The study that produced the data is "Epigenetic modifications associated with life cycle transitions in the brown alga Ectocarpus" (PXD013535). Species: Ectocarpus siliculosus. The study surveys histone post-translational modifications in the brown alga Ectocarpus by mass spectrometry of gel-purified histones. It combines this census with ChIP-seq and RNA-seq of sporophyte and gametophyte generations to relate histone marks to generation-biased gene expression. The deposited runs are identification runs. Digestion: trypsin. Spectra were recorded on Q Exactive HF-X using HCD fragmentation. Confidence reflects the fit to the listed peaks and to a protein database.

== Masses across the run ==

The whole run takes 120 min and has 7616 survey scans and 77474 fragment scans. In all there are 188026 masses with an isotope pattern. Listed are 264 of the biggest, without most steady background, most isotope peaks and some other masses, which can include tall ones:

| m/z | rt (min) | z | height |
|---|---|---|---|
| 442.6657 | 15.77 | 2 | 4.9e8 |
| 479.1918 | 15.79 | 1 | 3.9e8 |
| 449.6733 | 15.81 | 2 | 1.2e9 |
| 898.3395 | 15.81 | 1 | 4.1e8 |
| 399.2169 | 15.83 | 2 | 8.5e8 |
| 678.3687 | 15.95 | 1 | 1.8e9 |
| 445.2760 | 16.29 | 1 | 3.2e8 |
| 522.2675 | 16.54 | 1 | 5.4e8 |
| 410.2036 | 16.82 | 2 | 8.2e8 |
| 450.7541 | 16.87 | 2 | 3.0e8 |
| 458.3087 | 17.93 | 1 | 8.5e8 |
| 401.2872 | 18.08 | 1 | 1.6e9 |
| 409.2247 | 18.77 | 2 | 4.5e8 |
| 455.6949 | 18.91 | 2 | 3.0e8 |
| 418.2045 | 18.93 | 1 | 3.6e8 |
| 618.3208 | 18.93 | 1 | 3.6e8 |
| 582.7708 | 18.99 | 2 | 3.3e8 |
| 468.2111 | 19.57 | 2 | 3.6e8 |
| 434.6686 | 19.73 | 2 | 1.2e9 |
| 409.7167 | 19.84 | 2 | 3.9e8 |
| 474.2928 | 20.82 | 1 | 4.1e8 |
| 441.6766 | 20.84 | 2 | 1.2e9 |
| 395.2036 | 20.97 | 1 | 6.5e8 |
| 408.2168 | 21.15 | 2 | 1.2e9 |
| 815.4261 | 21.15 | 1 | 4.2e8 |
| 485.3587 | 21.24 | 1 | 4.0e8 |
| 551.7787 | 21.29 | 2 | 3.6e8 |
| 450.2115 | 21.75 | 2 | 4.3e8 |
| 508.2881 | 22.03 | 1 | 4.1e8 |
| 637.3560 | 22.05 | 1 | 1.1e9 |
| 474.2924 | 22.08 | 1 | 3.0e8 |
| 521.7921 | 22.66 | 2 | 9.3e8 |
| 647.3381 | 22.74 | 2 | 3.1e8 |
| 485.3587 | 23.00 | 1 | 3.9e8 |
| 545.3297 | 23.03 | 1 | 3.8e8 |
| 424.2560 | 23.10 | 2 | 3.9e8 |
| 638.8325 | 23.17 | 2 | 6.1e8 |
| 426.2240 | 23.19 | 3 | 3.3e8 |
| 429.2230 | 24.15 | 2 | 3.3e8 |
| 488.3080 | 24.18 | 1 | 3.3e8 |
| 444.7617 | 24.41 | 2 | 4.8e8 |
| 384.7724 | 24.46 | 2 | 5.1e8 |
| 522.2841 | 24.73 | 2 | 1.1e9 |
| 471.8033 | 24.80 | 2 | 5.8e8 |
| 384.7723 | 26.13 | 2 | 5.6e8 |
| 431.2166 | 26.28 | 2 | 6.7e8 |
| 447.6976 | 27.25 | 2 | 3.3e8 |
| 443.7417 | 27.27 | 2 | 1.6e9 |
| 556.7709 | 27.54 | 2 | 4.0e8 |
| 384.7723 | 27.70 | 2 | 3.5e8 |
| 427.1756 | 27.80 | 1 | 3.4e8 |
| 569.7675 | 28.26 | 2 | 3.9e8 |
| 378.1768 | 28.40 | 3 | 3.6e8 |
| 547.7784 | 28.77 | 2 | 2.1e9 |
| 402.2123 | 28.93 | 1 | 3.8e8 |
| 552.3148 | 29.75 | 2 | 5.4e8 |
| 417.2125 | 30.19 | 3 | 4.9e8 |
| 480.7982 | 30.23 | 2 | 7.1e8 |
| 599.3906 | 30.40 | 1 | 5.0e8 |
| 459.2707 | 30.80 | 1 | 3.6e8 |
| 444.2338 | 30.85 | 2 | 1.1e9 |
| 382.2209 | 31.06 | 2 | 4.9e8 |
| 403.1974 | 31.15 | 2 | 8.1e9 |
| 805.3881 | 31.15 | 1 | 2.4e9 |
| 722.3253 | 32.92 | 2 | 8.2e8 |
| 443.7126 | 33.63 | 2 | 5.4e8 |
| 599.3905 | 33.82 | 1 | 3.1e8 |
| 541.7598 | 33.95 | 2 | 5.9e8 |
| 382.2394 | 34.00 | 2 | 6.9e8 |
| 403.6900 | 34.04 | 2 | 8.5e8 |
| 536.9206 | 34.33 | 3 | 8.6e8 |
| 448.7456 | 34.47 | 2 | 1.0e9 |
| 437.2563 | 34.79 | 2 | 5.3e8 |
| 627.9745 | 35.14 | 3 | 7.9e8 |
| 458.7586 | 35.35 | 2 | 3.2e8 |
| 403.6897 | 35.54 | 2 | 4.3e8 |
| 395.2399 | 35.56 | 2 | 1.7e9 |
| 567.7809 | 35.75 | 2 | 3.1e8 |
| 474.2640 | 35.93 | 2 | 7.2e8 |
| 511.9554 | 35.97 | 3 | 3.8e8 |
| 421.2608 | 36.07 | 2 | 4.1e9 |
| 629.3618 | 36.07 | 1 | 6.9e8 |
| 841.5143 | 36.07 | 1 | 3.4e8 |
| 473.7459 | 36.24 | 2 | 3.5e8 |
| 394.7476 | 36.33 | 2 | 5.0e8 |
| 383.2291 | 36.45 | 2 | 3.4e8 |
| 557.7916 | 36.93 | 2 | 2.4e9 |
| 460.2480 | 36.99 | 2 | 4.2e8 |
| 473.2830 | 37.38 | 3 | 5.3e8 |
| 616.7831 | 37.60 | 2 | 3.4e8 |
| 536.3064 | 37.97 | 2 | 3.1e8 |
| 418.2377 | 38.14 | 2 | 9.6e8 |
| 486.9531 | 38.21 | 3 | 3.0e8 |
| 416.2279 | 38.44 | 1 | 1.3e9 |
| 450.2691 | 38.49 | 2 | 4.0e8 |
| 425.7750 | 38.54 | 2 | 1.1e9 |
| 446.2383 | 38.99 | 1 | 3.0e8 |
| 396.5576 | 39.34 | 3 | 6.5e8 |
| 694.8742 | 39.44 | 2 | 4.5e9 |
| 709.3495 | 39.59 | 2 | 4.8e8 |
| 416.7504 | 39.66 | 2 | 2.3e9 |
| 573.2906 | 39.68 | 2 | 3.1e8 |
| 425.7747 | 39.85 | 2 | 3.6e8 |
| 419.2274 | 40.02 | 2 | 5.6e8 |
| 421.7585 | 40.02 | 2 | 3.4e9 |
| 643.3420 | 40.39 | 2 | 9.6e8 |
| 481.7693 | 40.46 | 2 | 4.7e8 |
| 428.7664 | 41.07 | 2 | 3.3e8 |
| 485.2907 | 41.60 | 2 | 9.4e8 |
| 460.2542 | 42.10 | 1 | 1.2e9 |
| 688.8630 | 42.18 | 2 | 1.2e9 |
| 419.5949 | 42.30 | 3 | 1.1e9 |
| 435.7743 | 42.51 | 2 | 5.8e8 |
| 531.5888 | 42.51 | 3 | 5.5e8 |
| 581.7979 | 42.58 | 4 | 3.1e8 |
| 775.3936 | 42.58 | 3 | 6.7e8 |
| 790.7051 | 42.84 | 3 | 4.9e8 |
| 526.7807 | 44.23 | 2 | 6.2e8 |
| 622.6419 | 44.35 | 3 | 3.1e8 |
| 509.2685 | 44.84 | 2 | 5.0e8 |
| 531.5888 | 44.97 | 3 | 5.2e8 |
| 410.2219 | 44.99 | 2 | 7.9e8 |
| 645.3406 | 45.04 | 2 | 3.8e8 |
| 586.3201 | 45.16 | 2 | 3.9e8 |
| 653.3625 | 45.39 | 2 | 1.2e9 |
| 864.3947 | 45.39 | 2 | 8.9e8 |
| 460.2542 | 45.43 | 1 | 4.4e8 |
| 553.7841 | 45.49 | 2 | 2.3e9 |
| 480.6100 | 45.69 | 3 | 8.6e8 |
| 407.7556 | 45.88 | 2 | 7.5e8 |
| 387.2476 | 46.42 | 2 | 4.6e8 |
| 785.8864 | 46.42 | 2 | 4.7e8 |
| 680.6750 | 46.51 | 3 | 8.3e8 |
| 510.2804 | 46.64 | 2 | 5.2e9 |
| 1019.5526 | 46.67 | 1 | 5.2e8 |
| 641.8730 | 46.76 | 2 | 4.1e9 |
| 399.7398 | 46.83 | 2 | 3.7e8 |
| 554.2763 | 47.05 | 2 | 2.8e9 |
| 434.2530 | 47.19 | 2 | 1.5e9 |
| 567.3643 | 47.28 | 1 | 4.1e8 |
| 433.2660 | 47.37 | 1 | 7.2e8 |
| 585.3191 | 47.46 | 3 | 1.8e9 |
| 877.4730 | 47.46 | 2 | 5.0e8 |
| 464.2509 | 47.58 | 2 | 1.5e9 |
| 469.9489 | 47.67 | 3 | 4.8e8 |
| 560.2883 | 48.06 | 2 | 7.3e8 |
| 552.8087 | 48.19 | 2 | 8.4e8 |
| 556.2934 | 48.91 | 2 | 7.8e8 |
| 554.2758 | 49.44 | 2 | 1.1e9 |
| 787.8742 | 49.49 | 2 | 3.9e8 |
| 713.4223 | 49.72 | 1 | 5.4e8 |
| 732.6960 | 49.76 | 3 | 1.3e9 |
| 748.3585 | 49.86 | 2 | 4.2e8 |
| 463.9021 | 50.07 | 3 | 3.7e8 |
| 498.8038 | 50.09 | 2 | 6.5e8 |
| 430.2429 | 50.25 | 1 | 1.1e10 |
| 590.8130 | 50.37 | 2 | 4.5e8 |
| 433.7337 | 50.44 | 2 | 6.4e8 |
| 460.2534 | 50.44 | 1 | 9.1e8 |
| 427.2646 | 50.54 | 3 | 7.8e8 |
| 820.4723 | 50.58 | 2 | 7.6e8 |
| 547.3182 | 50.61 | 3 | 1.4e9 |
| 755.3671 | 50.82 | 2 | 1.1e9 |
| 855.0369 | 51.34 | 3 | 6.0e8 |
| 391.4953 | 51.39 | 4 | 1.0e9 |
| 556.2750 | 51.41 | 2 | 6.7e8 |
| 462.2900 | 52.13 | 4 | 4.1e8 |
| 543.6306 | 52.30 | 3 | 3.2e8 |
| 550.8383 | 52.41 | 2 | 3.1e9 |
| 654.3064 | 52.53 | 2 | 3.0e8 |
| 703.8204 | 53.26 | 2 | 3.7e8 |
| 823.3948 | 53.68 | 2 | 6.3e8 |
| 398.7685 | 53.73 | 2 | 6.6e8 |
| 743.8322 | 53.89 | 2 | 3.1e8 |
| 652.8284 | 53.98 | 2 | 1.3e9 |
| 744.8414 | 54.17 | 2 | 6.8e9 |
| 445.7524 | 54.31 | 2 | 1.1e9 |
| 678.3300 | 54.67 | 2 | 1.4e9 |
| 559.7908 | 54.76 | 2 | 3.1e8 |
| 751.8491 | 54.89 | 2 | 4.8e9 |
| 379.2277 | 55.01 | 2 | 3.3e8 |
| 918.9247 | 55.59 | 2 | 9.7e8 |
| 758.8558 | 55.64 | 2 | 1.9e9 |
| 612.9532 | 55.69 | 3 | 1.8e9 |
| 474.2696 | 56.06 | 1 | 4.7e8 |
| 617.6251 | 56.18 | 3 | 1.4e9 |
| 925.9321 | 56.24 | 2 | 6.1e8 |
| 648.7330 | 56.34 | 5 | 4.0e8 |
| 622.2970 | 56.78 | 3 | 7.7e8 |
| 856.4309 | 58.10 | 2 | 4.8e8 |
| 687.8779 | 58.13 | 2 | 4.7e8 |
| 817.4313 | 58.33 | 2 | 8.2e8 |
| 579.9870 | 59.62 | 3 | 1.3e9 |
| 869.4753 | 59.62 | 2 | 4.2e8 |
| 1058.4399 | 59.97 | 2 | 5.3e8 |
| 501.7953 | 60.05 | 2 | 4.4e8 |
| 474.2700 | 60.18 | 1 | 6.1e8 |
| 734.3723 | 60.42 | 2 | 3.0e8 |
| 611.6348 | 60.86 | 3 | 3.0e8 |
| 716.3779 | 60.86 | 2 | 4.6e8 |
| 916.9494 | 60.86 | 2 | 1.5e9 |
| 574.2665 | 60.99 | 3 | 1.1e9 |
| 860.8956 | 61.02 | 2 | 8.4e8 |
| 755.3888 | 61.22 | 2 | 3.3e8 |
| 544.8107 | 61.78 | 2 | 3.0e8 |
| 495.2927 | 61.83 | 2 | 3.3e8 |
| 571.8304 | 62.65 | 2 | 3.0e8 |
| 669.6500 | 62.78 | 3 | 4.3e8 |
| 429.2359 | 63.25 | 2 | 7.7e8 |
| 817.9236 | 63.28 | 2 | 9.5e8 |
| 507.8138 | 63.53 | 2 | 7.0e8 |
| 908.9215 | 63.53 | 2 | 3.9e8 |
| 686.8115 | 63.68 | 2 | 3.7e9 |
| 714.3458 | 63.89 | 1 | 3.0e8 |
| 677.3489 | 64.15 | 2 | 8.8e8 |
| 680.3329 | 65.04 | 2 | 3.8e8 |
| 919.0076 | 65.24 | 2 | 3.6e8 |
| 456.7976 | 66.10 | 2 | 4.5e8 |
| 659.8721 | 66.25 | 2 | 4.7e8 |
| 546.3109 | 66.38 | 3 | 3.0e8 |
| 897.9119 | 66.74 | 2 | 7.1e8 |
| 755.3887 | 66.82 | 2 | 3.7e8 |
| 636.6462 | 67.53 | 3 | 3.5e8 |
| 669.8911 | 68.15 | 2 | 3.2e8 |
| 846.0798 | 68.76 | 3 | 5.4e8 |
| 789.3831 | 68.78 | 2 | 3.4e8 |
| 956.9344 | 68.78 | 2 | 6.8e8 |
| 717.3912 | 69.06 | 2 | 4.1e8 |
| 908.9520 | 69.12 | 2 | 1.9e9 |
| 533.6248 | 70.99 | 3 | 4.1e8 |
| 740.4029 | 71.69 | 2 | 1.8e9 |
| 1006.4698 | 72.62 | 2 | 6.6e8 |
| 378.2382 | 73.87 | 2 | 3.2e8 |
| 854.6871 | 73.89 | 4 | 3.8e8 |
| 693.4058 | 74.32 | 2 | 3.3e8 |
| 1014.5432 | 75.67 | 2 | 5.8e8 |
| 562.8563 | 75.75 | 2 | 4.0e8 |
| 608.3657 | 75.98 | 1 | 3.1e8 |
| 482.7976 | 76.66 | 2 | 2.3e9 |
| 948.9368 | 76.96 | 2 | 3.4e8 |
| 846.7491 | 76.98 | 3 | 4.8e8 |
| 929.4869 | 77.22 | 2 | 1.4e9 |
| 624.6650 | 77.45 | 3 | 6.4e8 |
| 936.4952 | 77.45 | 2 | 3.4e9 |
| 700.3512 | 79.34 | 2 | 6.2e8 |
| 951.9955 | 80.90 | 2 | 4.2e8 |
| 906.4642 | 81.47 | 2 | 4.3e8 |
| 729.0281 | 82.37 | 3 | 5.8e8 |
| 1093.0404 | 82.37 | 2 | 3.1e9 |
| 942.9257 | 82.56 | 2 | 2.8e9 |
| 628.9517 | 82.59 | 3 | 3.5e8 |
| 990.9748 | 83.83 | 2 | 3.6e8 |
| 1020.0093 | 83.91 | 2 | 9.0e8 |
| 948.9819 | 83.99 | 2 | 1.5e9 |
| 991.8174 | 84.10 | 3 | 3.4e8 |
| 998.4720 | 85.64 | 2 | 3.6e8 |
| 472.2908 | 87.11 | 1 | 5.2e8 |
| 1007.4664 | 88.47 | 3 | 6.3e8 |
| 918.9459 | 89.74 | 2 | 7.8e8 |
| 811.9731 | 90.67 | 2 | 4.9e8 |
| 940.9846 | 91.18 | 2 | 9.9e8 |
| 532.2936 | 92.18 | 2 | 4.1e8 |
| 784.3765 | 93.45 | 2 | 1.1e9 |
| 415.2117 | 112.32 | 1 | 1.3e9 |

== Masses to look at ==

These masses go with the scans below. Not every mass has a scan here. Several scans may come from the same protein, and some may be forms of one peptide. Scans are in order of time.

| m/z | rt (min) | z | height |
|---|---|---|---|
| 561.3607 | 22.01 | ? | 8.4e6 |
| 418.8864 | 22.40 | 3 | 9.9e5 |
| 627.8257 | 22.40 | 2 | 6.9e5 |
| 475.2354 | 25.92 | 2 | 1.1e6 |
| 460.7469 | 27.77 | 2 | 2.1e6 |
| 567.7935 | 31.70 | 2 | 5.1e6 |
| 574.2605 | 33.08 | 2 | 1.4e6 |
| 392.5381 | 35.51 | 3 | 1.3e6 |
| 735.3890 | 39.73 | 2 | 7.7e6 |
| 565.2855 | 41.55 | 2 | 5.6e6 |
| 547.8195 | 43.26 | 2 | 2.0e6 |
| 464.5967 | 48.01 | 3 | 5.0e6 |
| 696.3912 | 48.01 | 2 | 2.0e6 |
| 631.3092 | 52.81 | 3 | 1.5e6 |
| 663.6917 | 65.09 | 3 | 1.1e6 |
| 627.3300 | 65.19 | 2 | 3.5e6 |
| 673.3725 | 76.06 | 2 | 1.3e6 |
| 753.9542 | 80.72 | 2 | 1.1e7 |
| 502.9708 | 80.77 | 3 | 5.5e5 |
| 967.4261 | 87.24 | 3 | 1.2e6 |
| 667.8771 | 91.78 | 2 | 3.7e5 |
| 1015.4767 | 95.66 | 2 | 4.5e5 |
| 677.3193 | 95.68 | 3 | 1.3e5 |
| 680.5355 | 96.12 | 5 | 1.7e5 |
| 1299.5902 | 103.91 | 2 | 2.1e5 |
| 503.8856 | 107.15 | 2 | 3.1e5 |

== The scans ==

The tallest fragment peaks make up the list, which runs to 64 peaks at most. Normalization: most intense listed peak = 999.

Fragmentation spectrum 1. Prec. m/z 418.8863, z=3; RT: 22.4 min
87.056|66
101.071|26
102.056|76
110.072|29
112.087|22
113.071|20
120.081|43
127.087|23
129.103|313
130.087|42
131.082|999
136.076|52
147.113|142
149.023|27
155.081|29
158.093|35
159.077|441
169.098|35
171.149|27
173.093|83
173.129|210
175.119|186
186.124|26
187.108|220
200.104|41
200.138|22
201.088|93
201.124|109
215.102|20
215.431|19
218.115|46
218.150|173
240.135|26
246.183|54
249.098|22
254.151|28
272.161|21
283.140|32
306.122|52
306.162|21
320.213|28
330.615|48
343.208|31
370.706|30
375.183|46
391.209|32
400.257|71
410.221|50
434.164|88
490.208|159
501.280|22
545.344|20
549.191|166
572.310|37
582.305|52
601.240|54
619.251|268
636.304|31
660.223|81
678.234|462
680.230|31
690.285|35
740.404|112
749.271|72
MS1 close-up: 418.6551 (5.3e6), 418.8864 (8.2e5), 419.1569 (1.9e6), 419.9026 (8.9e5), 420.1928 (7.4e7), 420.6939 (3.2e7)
What each peak is:
175.119	y1
343.208	y3
501.280	y5
572.310	y6
740.404	y8
370.706	y8²⁺
215.102	b2
158.093	y1-NH3
187.108	a2
112.087	immonium R-NH3
Call: DVDGKPAASAPAR - 90%
From: Arf-GAP domain-containing protein (Esi_0081_0013, D8LT65)

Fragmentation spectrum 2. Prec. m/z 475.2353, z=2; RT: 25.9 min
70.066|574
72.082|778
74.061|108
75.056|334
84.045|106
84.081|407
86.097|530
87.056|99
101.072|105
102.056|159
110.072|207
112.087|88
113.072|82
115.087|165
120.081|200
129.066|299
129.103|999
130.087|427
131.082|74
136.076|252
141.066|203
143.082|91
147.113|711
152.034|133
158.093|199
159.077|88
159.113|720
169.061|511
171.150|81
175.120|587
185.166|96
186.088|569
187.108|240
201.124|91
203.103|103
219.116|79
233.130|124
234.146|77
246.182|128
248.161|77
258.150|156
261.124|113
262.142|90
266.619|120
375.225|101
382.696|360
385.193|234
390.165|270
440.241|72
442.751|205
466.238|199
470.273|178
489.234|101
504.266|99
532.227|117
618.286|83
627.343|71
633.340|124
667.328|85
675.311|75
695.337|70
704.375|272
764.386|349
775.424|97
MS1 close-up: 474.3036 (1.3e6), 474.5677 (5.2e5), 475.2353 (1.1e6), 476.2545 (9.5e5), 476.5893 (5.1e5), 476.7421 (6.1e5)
What each peak is:
147.113	y1
375.225	y3
504.266	y4
667.328	y5
764.386	y6
382.696	y6²⁺
186.088	b2
129.103	y1-H2O
130.087	y1-NH3
169.061	b2-NH3
158.093	a2
390.165	int PYE
489.234	int PYEV
70.066	immonium P
72.082	immonium V
84.045	immonium E-H2O
84.081	immonium K-NH3
101.072	immonium Q
102.056	immonium E
136.076	immonium Y
Call: GQPYEVEK - 99%
From: Amine oxidase (Esi_0076_0063, D8LSR3)

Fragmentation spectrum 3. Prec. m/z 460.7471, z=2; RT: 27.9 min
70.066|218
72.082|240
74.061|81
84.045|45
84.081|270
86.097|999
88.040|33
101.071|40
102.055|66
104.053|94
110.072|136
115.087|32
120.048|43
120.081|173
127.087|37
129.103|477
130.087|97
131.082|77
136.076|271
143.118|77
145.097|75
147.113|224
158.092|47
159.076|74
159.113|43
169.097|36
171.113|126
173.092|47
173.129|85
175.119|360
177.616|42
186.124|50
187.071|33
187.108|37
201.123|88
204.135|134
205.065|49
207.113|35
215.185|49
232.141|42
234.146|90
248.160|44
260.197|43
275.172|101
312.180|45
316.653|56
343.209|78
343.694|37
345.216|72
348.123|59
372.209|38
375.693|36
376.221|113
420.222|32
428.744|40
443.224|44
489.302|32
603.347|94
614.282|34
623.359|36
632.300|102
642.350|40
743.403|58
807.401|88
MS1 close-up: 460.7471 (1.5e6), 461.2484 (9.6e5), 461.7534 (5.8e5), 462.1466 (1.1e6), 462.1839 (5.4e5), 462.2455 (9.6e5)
What each peak is:
147.113	y1
204.135	y2
275.172	y3
376.221	y4
489.302	y5
603.347	y6
375.693	y7²⁺
807.401	y8
171.113	b2
129.103	y1-H2O
130.087	y1-NH3
186.124	y2-H2O
187.108	y2-NH3
343.694	y7-CH4SO²⁺
743.403	y8-CH4SO
143.118	a2
74.061	immonium T
84.081	immonium K-NH3
86.097	immonium L/I
104.053	immonium M
Call: LGM(ox)NLTAGK - 99%
From: Serine/threonine-protein phosphatase (Esi_0128_0072, D8LDZ7)

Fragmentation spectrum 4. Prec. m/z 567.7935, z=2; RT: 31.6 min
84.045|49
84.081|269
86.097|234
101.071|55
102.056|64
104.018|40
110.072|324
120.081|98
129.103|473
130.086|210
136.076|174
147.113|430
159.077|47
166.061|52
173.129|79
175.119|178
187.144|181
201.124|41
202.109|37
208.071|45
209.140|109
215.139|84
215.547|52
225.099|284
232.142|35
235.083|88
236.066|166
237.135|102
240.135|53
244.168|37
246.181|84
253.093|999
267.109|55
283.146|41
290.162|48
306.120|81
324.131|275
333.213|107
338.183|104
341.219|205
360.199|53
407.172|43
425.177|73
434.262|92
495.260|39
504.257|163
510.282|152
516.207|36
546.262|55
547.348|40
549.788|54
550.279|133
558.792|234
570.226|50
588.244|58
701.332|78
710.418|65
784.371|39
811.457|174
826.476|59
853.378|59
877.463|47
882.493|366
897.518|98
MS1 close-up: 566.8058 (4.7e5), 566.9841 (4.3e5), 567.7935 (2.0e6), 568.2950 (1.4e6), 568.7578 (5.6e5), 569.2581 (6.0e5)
What each peak is:
147.113	y1
246.181	y2
333.213	y3
434.262	y4
547.348	y5
811.457	y7
882.493	y8
510.282	y9²⁺
253.093	b2
324.131	b3
425.177	b4
588.244	b5
701.332	b6
129.103	y1-H2O
130.086	y1-NH3
235.083	b2-H2O
306.120	b3-H2O
407.172	b4-H2O
570.226	b5-H2O
784.371	b7-H2O
225.099	a2
558.792	p-H2O²⁺
187.144	int LT-CO
215.139	int LT
84.081	immonium K-NH3
86.097	immonium L/I
110.072	immonium H
136.076	immonium Y
Call: DHATYLTSVK - 99%
From: Serine/threonine-protein phosphatase (Esi_0128_0072, D8LDZ7)

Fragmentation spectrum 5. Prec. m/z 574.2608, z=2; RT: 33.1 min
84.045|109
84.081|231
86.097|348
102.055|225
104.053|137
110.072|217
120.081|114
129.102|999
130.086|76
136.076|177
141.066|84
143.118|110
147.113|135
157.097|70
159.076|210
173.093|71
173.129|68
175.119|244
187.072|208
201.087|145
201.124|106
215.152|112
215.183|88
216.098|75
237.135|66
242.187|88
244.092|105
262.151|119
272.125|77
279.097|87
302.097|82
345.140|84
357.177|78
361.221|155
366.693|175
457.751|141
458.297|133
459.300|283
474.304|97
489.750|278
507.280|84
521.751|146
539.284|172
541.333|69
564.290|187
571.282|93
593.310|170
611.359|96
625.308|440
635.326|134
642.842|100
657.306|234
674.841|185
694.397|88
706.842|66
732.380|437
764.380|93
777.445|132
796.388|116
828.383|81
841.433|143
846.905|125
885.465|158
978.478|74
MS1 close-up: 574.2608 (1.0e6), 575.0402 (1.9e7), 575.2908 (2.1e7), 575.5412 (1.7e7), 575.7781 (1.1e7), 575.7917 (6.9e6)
What each peak is:
175.119	y1
564.290	y5
635.326	y6
732.380	y7
366.693	y7²⁺
187.072	b2
302.097	b3
159.076	a2
84.045	immonium E-H2O
102.055	immonium E
120.081	immonium F
Call: GEDNPAGNAFR - 95%
From: Amine oxidase (Esi_0076_0063, D8LSR3)
Apparently also in the isolation window: LKEAVTGGEVGDVHM(ox)M(ox)HIVSR, charge 4, m/z 575.04; its peaks: b2 242.187, y2 262.151, y3 361.221, y4 474.304, b5 541.333, y5 611.359, b9 885.465

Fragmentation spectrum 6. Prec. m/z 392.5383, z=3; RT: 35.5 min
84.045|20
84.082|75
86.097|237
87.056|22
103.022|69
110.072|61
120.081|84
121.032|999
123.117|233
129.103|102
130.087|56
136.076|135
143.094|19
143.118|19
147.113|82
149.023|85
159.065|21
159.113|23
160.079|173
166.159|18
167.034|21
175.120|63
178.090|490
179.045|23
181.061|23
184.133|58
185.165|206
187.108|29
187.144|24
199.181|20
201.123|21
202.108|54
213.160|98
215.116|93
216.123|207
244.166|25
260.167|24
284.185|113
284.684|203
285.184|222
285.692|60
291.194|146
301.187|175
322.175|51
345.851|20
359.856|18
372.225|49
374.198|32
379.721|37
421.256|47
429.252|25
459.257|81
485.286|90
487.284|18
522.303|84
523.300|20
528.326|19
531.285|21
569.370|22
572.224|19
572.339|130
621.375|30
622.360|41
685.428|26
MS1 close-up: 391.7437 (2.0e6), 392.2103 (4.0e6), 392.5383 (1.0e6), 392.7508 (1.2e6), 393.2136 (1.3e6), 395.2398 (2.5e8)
What each peak is:
175.120	y1
421.256	y3
522.303	y4
621.375	y5
379.721	y6²⁺
429.252	y7²⁺
531.285	y9²⁺
87.056	a1
110.072	immonium H
120.081	immonium F
Call: NM(ox)GVHVTFVR - 90%
From: Arf-GAP domain-containing protein (Esi_0081_0013, D8LT65)

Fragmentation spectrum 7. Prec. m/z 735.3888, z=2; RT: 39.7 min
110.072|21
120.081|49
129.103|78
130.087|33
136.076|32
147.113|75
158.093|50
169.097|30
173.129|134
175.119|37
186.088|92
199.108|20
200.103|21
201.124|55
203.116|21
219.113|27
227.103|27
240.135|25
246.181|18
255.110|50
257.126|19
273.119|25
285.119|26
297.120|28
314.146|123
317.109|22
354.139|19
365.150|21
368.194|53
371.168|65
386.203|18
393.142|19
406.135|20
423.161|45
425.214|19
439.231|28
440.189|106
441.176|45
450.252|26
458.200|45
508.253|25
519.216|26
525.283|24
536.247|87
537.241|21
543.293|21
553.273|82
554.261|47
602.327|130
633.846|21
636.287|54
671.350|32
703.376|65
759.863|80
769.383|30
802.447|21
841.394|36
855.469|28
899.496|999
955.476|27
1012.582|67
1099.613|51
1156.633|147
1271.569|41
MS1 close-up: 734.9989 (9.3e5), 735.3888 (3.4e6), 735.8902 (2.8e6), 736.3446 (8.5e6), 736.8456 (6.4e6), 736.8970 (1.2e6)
What each peak is:
175.119	y1
602.327	y6
703.376	y7
802.447	y8
899.496	y9
450.252	y9²⁺
1012.582	y10
1099.613	y11
1156.633	y12
186.088	b2
314.146	b3
371.168	b4
458.200	b5
633.846	y13-H2O²⁺
297.120	b3-NH3
354.139	b4-NH3
440.189	b5-H2O
441.176	b5-NH3
553.273	b6-H2O
554.261	b6-NH3
158.093	a2
173.129	int SI-CO
199.108	int TP
200.103	int AQ
201.124	int SI
255.110	int QGS-H2O
257.126	int AQG
273.119	int QGS
386.203	int QGSI
Call: NAQGSIPVTPGTATR - 99%
From: PH domain-containing protein (Esi_0058_0020, D7G4R3)

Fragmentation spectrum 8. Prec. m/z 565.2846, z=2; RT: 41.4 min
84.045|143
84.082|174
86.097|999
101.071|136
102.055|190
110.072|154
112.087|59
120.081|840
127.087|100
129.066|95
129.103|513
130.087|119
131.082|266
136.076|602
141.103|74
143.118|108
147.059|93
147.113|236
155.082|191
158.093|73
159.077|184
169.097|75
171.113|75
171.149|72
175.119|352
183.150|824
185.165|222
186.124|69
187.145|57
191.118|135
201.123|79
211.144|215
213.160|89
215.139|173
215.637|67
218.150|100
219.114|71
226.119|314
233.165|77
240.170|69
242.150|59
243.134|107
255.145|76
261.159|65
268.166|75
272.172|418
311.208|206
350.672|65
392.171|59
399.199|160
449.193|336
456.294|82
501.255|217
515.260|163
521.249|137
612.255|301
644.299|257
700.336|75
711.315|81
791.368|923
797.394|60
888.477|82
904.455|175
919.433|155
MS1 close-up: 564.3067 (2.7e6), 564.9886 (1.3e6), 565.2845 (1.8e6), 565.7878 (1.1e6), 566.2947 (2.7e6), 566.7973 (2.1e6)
What each peak is:
175.119	y1
272.172	y2
515.260	y4
644.299	y5
791.368	y6
904.455	y7
501.255	y8²⁺
129.066	b2
226.119	b3
158.093	y1-NH3
255.145	y2-NH3
521.249	y9-NH3²⁺
101.071	a2
127.087	int GP-CO
155.082	int GP
183.150	int PI-CO
211.144	int PI
233.165	int IF-CO
261.159	int IF
268.166	int GPI
84.045	immonium E-H2O
86.097	immonium L/I
102.055	immonium E
112.087	immonium R-NH3
120.081	immonium F
Call: AGPIFENEPR - 99%
From: Serine/threonine-protein phosphatase (Esi_0128_0072, D8LDZ7)

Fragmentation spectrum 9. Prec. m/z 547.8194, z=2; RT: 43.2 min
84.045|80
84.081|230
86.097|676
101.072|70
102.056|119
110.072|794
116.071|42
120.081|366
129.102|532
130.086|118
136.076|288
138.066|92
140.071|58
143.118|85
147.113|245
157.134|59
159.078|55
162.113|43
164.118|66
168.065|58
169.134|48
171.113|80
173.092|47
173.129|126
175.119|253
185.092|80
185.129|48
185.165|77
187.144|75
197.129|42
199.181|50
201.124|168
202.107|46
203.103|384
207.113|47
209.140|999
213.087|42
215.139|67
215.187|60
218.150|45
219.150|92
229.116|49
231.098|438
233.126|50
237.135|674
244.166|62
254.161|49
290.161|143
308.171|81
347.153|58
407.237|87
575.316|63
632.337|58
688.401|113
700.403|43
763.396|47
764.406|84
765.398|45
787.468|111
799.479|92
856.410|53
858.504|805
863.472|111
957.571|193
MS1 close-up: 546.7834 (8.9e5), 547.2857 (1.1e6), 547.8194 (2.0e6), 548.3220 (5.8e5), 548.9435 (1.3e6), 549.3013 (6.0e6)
What each peak is:
175.119	y1
575.316	y5
688.401	y6
787.468	y7
858.504	y8
957.571	y9
237.135	b2
308.171	b3
407.237	b4
290.161	b3-H2O
209.140	a2
143.118	int VA-CO
157.134	int LA-CO
171.113	int VA
173.129	int LS-CO
185.129	int LA
201.124	int LS
84.045	immonium E-H2O
86.097	immonium L/I
102.056	immonium E
110.072	immonium H
Call: HVAVLSELAR - 99%
From: Uncharacterized protein (Esi_0134_0072, D7FJK3)

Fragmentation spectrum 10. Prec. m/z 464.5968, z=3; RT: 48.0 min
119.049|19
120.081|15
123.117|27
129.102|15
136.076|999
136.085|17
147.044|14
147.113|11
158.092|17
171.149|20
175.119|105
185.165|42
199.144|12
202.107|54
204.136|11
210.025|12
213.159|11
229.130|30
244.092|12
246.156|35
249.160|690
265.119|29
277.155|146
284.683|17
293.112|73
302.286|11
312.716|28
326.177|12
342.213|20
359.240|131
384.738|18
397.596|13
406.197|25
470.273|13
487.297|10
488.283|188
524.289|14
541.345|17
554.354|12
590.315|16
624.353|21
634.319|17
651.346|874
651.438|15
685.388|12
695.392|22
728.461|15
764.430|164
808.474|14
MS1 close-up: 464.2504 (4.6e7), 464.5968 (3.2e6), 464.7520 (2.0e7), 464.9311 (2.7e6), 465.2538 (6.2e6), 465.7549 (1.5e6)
What each peak is:
175.119	y1
487.297	y4
624.353	y5
695.392	y6
808.474	y7
590.315	y10²⁺
213.159	b2
158.092	y1-NH3
470.273	y4-NH3
524.289	y9-NH3²⁺
185.165	a2
Call: VLDQQLAHALQR - 90%
From: FYVE-type domain-containing protein (Esi_0175_0017, D7FN51)
Apparently also in the isolation window: YLYEIAR, charge 2, m/z 464.25; its peaks: y2 246.156, b2 277.155, y3 359.240, y4 488.283, y5 651.346, y6 764.430

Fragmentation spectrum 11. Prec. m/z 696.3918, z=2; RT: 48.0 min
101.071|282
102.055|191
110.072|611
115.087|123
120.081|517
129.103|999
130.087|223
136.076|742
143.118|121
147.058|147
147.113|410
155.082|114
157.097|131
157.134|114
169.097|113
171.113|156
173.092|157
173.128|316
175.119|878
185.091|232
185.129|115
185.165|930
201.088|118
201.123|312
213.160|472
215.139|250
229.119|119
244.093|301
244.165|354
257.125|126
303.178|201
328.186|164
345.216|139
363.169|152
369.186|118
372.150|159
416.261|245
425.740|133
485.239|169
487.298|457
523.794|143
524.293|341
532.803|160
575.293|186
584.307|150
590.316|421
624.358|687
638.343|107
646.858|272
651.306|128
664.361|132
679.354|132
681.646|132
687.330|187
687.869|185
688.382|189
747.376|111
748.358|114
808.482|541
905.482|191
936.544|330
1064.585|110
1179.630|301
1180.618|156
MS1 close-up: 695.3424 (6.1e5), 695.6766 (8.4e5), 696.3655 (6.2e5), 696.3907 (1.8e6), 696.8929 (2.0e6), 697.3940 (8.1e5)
The same neutral mass as scan 10, in a different charge state and at about the same time. The peaks in common include scan 10's b2, y1, y4, y5, y7 and y10²⁺.
What each peak is:
175.119	y1
303.178	y2
416.261	y3
487.298	y4
624.358	y5
808.482	y7
936.544	y8
1064.585	y9
532.803	y9²⁺
1179.630	y10
590.316	y10²⁺
646.858	y11²⁺
213.160	b2
328.186	b3
584.307	b5
905.482	b8
524.293	y9-NH3²⁺
638.343	y11-NH3²⁺
185.165	a2
687.869	p-NH3²⁺
157.134	int LA-CO
185.129	int LA
201.123	int LD-CO
229.119	int LD
244.093	int DQ
257.125	int QQ
372.150	int DQQ
485.239	int LDQQ
101.071	immonium Q
110.072	immonium H
Call: VLDQQLAHALQR - 99%
From: FYVE-type domain-containing protein (Esi_0175_0017, D7FN51)

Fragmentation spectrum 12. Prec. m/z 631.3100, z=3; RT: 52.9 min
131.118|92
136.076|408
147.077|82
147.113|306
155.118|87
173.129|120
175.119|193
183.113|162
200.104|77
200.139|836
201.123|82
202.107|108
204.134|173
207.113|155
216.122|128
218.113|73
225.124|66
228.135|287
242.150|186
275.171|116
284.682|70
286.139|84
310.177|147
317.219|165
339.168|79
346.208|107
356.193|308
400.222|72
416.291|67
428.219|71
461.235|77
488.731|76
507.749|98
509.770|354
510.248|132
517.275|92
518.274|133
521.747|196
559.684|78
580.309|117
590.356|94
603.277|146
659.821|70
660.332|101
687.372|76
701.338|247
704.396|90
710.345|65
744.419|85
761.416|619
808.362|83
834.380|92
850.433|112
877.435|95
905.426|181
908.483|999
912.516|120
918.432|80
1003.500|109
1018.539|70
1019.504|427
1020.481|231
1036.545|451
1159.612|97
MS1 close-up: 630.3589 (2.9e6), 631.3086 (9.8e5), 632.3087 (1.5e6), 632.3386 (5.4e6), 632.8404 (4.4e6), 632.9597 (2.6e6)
What each peak is:
147.113	y1
310.177	y2
687.372	y5
850.433	y6
905.426	b7
521.747	b8²⁺
603.277	b9²⁺
659.821	b10²⁺
710.345	b11²⁺
147.077	y2-NH3²⁺
701.338	b11-H2O²⁺
877.435	a7
136.076	immonium Y
Call: RWFETNAHYLTYYK - 99%
From: PH domain-containing protein (Esi_0058_0020, D7G4R3)

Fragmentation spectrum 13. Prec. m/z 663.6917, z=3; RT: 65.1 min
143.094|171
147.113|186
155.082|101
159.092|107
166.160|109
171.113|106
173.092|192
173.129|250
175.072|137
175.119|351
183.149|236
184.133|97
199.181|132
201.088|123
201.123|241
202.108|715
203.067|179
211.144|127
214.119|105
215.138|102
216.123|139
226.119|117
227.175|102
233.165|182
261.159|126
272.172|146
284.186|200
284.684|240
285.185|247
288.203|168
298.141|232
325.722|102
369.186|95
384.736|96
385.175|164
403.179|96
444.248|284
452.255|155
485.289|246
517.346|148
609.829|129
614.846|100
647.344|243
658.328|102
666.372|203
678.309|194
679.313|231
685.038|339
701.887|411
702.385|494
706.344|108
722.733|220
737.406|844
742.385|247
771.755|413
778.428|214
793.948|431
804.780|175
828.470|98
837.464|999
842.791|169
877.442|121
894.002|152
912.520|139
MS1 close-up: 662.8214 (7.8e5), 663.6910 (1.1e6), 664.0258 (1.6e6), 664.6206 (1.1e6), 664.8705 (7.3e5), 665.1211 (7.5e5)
What each peak is:
175.119	y1
517.346	y4
452.255	y7²⁺
609.829	y10²⁺
666.372	y11²⁺
701.887	y12²⁺
737.406	y13²⁺
793.948	y14²⁺
837.464	y15²⁺
894.002	y16²⁺
203.067	b2
403.179	b4
298.141	b3-H2O
385.175	b4-H2O
175.072	a2
702.385	y12²⁺+i
Call: DSLSLAALSLDDRDKLTR - 99%
From: Serine/threonine-protein phosphatase (Esi_0128_0072, D8LDZ7)

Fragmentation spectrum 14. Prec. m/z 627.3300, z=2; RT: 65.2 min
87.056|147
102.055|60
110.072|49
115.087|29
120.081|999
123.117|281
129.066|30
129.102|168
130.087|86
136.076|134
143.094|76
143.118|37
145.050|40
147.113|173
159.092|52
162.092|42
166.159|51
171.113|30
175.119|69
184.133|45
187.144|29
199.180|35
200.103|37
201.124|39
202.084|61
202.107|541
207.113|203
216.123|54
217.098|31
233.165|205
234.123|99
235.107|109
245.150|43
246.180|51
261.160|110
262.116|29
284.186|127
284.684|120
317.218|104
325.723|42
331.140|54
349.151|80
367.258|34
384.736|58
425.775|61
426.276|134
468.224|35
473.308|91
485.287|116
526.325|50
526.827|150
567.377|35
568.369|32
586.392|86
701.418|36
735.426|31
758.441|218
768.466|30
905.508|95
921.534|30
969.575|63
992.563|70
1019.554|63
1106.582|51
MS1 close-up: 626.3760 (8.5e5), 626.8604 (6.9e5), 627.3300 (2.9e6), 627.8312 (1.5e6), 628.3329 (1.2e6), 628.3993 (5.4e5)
What each peak is:
147.113	y1
246.180	y2
317.218	y3
473.308	y5
586.392	y6
701.418	y7
758.441	y8
905.508	y9
1019.554	y10
1106.582	y11
235.107	b2
349.151	b3
129.102	y1-H2O
130.087	y1-NH3
217.098	b2-H2O
331.140	b3-H2O
207.113	a2
87.056	immonium N
120.081	immonium F
Call: FSNFGDLGVAVK - 99%
From: Uncharacterized protein (Esi_0134_0072, D7FJK3)

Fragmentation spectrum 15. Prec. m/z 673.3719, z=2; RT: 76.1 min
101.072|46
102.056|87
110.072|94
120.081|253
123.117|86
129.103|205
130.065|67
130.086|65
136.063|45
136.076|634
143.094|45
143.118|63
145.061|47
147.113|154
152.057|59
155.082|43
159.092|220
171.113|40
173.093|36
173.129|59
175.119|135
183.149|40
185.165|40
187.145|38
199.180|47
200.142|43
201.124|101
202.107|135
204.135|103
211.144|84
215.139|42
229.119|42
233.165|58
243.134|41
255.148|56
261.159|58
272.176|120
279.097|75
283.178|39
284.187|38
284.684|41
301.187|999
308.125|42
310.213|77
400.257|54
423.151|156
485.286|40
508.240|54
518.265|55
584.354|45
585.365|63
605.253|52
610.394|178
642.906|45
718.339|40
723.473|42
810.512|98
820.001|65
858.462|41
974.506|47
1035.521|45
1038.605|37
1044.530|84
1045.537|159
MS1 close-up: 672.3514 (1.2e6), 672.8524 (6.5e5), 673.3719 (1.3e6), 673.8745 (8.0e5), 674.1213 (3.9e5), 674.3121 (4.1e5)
What each peak is:
147.113	y1
204.135	y2
301.187	y3
400.257	y4
610.394	y6
723.473	y7
810.512	y8
145.061	b2
308.125	b3
423.151	b4
129.103	y1-H2O
130.086	y1-NH3
283.178	y3-H2O
605.253	b6-H2O
718.339	b7-H2O
155.082	int PG
173.129	int LS-CO
183.149	int LP-CO
201.124	int LS
211.144	int LP
229.119	int DL
279.097	int YD
310.213	int PLV
136.076	immonium Y
Call: SGYDLSLPLVPGK - 99%
From: Glycosyltransferase, family GT47 (Esi_0061_0059, D8LQY4)

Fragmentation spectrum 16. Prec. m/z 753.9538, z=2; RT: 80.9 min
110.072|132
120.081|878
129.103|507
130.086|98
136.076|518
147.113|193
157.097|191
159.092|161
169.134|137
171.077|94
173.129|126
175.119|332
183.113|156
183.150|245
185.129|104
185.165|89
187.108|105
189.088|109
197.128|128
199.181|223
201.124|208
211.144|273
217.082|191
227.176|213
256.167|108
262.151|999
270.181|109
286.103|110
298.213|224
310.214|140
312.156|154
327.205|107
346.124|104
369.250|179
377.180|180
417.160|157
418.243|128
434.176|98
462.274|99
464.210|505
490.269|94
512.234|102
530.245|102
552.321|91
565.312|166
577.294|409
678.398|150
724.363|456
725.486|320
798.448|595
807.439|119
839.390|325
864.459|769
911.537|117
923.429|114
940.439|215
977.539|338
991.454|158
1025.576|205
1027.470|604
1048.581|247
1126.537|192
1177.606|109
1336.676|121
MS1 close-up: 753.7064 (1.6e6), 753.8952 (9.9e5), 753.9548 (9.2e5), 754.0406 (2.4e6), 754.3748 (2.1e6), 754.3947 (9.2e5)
What each peak is:
175.119	y1
798.448	y7
911.537	y8
1025.576	y9
227.176	b2
298.213	b3
369.250	b4
199.181	a2
Call: LLAALNLPQVGEIR - 90%
From: PH domain-containing protein (Esi_0058_0020, D7G4R3)
Apparently also in the isolation window: LSEEALGEIFGVSR, charge 2, m/z 753.89; its peaks: b2 201.124, y2 262.151, y4 418.243, b5 530.245, y5 565.312, y6 678.398, y7 807.439, y8 864.459, y9 977.539, y10 1048.581

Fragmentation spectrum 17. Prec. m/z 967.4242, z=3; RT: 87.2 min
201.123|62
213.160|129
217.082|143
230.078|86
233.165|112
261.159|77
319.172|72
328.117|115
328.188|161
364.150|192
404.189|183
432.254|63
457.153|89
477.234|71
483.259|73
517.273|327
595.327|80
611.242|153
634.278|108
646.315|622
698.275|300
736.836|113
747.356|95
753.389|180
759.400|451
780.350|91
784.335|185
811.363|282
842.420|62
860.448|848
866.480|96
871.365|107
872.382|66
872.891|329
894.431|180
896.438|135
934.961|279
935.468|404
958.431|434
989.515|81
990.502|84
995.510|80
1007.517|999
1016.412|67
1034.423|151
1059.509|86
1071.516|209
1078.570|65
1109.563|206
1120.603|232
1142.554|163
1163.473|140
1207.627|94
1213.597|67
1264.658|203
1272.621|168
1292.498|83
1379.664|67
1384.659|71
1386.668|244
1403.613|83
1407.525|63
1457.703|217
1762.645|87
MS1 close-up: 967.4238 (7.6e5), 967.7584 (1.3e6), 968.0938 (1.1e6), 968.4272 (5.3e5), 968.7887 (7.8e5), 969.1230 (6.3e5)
What each peak is:
404.189	y3
517.273	y4
646.315	y5
759.400	y6
860.448	y7
1007.517	y8
1120.603	y9
1207.627	y10
1264.658	y11
1379.664	y12
747.356	y13²⁺
213.160	b2
328.188	b3
784.335	b7
871.365	b8
1034.423	b9
1163.473	b10
1292.498	b11
1407.525	b12
989.515	y8-H2O
990.502	y8-NH3
1016.412	b9-H2O
1762.645	b16-H2O
201.123	int SL
217.082	int ES
230.078	int DN
233.165	int LF-CO
261.159	int LF
457.153	int PDDE
Call: LVDPDDESYEEDNDGSLFTIELNDR - 99%
From: PH domain-containing protein (Esi_0058_0020, D7G4R3)

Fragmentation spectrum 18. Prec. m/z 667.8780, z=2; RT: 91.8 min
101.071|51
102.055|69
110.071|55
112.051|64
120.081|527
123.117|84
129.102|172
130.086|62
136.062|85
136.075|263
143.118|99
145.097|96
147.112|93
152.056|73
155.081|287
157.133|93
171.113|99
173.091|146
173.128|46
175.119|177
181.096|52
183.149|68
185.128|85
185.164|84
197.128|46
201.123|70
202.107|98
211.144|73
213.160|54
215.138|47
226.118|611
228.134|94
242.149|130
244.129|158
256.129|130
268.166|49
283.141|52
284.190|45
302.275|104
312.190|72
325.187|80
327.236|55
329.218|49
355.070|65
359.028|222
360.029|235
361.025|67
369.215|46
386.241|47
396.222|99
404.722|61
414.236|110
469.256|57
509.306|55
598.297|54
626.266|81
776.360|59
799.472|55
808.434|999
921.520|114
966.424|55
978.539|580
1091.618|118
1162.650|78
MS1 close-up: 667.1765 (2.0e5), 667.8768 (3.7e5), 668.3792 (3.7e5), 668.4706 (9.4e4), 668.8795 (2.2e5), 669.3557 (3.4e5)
What each peak is:
175.119	y1
469.256	y3
598.297	y4
808.434	y6
404.722	y6²⁺
921.520	y7
978.539	y8
1091.618	y9
1162.650	y10
173.091	b2
244.129	b3
414.236	b5
155.081	b2-H2O
226.118	b3-H2O
396.222	b5-H2O
509.306	b6-H2O
145.097	a2
386.241	a5
143.118	int LG-CO
157.133	int AL-CO
171.113	int LG
183.149	int LP-CO
185.128	int AL
211.144	int LP
242.149	int ALG
268.166	int GLP
102.055	immonium E
120.081	immonium F
Call: ATALGLPLEFFR - 99%
From: Exportin-4 (Esi_0032_0110, D7FX52)

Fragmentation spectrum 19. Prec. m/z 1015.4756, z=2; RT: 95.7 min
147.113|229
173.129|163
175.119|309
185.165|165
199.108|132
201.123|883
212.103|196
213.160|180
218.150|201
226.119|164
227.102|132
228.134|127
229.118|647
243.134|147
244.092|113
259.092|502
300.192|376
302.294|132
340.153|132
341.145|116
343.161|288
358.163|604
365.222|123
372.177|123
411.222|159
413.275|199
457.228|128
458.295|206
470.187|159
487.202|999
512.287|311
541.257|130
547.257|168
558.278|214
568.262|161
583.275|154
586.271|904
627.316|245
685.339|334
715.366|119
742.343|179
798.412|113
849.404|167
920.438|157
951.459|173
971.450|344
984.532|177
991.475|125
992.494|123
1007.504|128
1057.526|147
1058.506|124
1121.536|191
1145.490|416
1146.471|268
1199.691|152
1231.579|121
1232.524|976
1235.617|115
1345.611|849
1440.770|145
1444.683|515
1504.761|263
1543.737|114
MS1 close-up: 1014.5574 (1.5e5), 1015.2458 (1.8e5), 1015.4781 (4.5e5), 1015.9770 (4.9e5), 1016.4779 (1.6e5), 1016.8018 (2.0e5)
What each peak is:
147.113	y1
218.150	y2
365.222	y3
512.287	y4
627.316	y5
742.343	y6
971.450	y8
1145.490	y9
1232.524	y10
1345.611	y11
1444.683	y12
1543.737	y13
229.118	b2
358.163	b3
487.202	b4
586.271	b5
685.339	b6
798.412	b7
340.153	b3-H2O
568.262	b5-H2O
201.123	a2
558.278	a5
185.165	int VL-CO
213.160	int VL
243.134	int LE
244.092	int QD
259.092	int EE
300.192	int VLS
372.177	int LEE
457.228	int EEVV
Call: DLEEVVLSC(pam)TQDDFFAK - 90%
From: Uncharacterized protein (Esi_0134_0072, D7FJK3)

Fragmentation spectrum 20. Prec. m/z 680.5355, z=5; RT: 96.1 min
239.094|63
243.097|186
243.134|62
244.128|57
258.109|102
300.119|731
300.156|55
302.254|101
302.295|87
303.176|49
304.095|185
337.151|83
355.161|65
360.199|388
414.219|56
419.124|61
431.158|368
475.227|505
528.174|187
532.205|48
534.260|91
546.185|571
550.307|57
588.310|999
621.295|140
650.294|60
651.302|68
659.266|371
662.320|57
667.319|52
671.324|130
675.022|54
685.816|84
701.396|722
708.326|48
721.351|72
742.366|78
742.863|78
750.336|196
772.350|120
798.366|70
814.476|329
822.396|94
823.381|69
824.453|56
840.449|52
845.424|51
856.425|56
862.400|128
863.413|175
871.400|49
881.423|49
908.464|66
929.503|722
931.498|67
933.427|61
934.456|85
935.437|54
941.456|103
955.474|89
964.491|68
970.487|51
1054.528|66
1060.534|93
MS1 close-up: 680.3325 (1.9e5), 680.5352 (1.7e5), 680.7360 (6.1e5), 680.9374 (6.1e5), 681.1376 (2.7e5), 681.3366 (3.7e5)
What each peak is:
824.453	y6
650.294	y10²⁺
685.816	y11²⁺
742.366	y12²⁺
935.437	y15²⁺
840.449	b7
798.366	y13-NH3²⁺
862.400	y14-NH3²⁺
742.863	y12²⁺+i
Call: LVDVYHLLDVSQFEQELAC(pam)ADDHVLHYR - 35%
From: Uncharacterized protein (Esi_0134_0072, D7FJK3), if the peptide is right

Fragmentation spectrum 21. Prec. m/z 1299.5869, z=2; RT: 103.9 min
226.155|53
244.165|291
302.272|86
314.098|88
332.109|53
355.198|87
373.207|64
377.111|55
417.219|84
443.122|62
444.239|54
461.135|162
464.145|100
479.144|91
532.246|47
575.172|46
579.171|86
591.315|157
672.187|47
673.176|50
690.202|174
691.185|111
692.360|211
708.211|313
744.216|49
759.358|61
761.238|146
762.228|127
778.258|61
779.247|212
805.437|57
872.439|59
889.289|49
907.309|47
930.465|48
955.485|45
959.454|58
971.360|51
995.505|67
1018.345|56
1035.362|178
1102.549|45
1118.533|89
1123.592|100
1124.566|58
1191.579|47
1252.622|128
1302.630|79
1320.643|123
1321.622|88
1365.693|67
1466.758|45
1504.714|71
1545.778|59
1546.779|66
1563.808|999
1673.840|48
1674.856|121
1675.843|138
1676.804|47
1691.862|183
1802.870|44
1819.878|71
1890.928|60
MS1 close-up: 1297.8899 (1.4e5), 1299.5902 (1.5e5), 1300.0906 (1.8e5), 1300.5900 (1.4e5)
What each peak is: none
Call: not identified

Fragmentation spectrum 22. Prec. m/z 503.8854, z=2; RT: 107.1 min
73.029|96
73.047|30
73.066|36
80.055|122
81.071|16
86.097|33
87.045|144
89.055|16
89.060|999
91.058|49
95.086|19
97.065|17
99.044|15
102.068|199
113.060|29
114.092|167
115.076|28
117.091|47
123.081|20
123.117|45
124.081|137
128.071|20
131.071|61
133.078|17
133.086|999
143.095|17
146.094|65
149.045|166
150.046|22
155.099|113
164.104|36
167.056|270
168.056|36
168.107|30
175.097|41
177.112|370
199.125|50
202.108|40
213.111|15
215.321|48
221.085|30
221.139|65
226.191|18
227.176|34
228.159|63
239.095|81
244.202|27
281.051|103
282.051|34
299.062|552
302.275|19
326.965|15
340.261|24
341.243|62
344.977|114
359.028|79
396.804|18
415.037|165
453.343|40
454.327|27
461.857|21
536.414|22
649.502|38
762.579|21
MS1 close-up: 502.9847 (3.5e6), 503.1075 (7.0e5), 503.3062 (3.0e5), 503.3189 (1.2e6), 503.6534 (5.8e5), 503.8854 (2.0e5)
What each peak is: none
Call: none found

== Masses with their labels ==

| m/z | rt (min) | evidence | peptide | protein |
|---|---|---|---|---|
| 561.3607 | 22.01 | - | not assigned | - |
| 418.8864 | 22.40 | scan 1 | DVDGKPAASAPAR | Arf-GAP domain-containing protein (D8LT65) |
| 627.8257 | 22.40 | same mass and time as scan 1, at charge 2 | DVDGKPAASAPAR | Arf-GAP domain-containing protein (D8LT65) |
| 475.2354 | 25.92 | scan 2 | GQPYEVEK | Amine oxidase (D8LSR3) |
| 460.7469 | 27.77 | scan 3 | LGM(ox)NLTAGK | Serine/threonine-protein phosphatase (D8LDZ7) |
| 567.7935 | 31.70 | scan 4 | DHATYLTSVK | Serine/threonine-protein phosphatase (D8LDZ7) |
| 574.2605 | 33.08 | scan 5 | GEDNPAGNAFR | Amine oxidase (D8LSR3) |
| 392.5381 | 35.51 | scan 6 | NM(ox)GVHVTFVR | Arf-GAP domain-containing protein (D8LT65) |
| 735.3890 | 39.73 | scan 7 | NAQGSIPVTPGTATR | PH domain-containing protein (D7G4R3) |
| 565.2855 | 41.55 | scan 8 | AGPIFENEPR | Serine/threonine-protein phosphatase (D8LDZ7) |
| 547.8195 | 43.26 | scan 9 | HVAVLSELAR | Uncharacterized protein (D7FJK3) |
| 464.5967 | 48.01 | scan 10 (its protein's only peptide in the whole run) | VLDQQLAHALQR | FYVE-type domain-containing protein (D7FN51) (rests on one peptide) |
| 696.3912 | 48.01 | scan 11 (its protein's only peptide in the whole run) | VLDQQLAHALQR | FYVE-type domain-containing protein (D7FN51) (rests on one peptide) |
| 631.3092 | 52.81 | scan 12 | RWFETNAHYLTYYK | PH domain-containing protein (D7G4R3) |
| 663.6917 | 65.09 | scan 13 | DSLSLAALSLDDRDKLTR | Serine/threonine-protein phosphatase (D8LDZ7) |
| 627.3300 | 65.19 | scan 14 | FSNFGDLGVAVK | Uncharacterized protein (D7FJK3) |
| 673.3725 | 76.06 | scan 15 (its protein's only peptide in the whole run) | SGYDLSLPLVPGK | Glycosyltransferase, family GT47 (D8LQY4) (rests on one peptide) |
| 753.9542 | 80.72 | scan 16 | LLAALNLPQVGEIR | PH domain-containing protein (D7G4R3) |
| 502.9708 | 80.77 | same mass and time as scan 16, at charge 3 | LLAALNLPQVGEIR | PH domain-containing protein (D7G4R3) |
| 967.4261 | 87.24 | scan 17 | LVDPDDESYEEDNDGSLFTIELNDR | PH domain-containing protein (D7G4R3) |
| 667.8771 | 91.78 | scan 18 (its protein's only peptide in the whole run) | ATALGLPLEFFR | Exportin-4 (D7FX52) (rests on one peptide) |
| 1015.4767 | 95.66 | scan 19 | DLEEVVLSC(pam)TQDDFFAK | Uncharacterized protein (D7FJK3) |
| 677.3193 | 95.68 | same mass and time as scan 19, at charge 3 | DLEEVVLSC(pam)TQDDFFAK | Uncharacterized protein (D7FJK3) |
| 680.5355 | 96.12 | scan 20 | LVDVYHLLDVSQFEQELAC(pam)ADDHVLHYR (only a guess) | Uncharacterized protein (D7FJK3), if the peptide is right |
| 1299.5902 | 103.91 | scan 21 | not assigned | - |
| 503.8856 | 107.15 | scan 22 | not assigned | - |

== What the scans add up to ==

- Scans 1 and 6: 2 peptides of Arf-GAP domain-containing protein (Esi_0081_0013, D8LT65). These scans cover residues 56-65 and 153-165 of its 549 residues.
- Scans 2 and 5: 2 peptides of Amine oxidase (Esi_0076_0063, D8LSR3). These scans cover residues 362-369 and 491-501 of its 676 residues.
- Scans 3, 4, 8 and 13: 4 peptides of Serine/threonine-protein phosphatase (Esi_0128_0072, D8LDZ7). These scans cover residues 137-146, 158-167, 198-206 and 398-415 of its 514 residues.
- Scans 7, 12, 16 and 17: 4 peptides of PH domain-containing protein (Esi_0058_0020, D7G4R3). These scans cover residues 26-39, 46-84 and 127-141 of its 162 residues.
- Scans 9, 14 and 19: 3 peptides of Uncharacterized protein (Esi_0134_0072, D7FJK3). These scans cover residues 264-280, 283-294 and 336-345 of its 566 residues. Scan 20 may belong here too.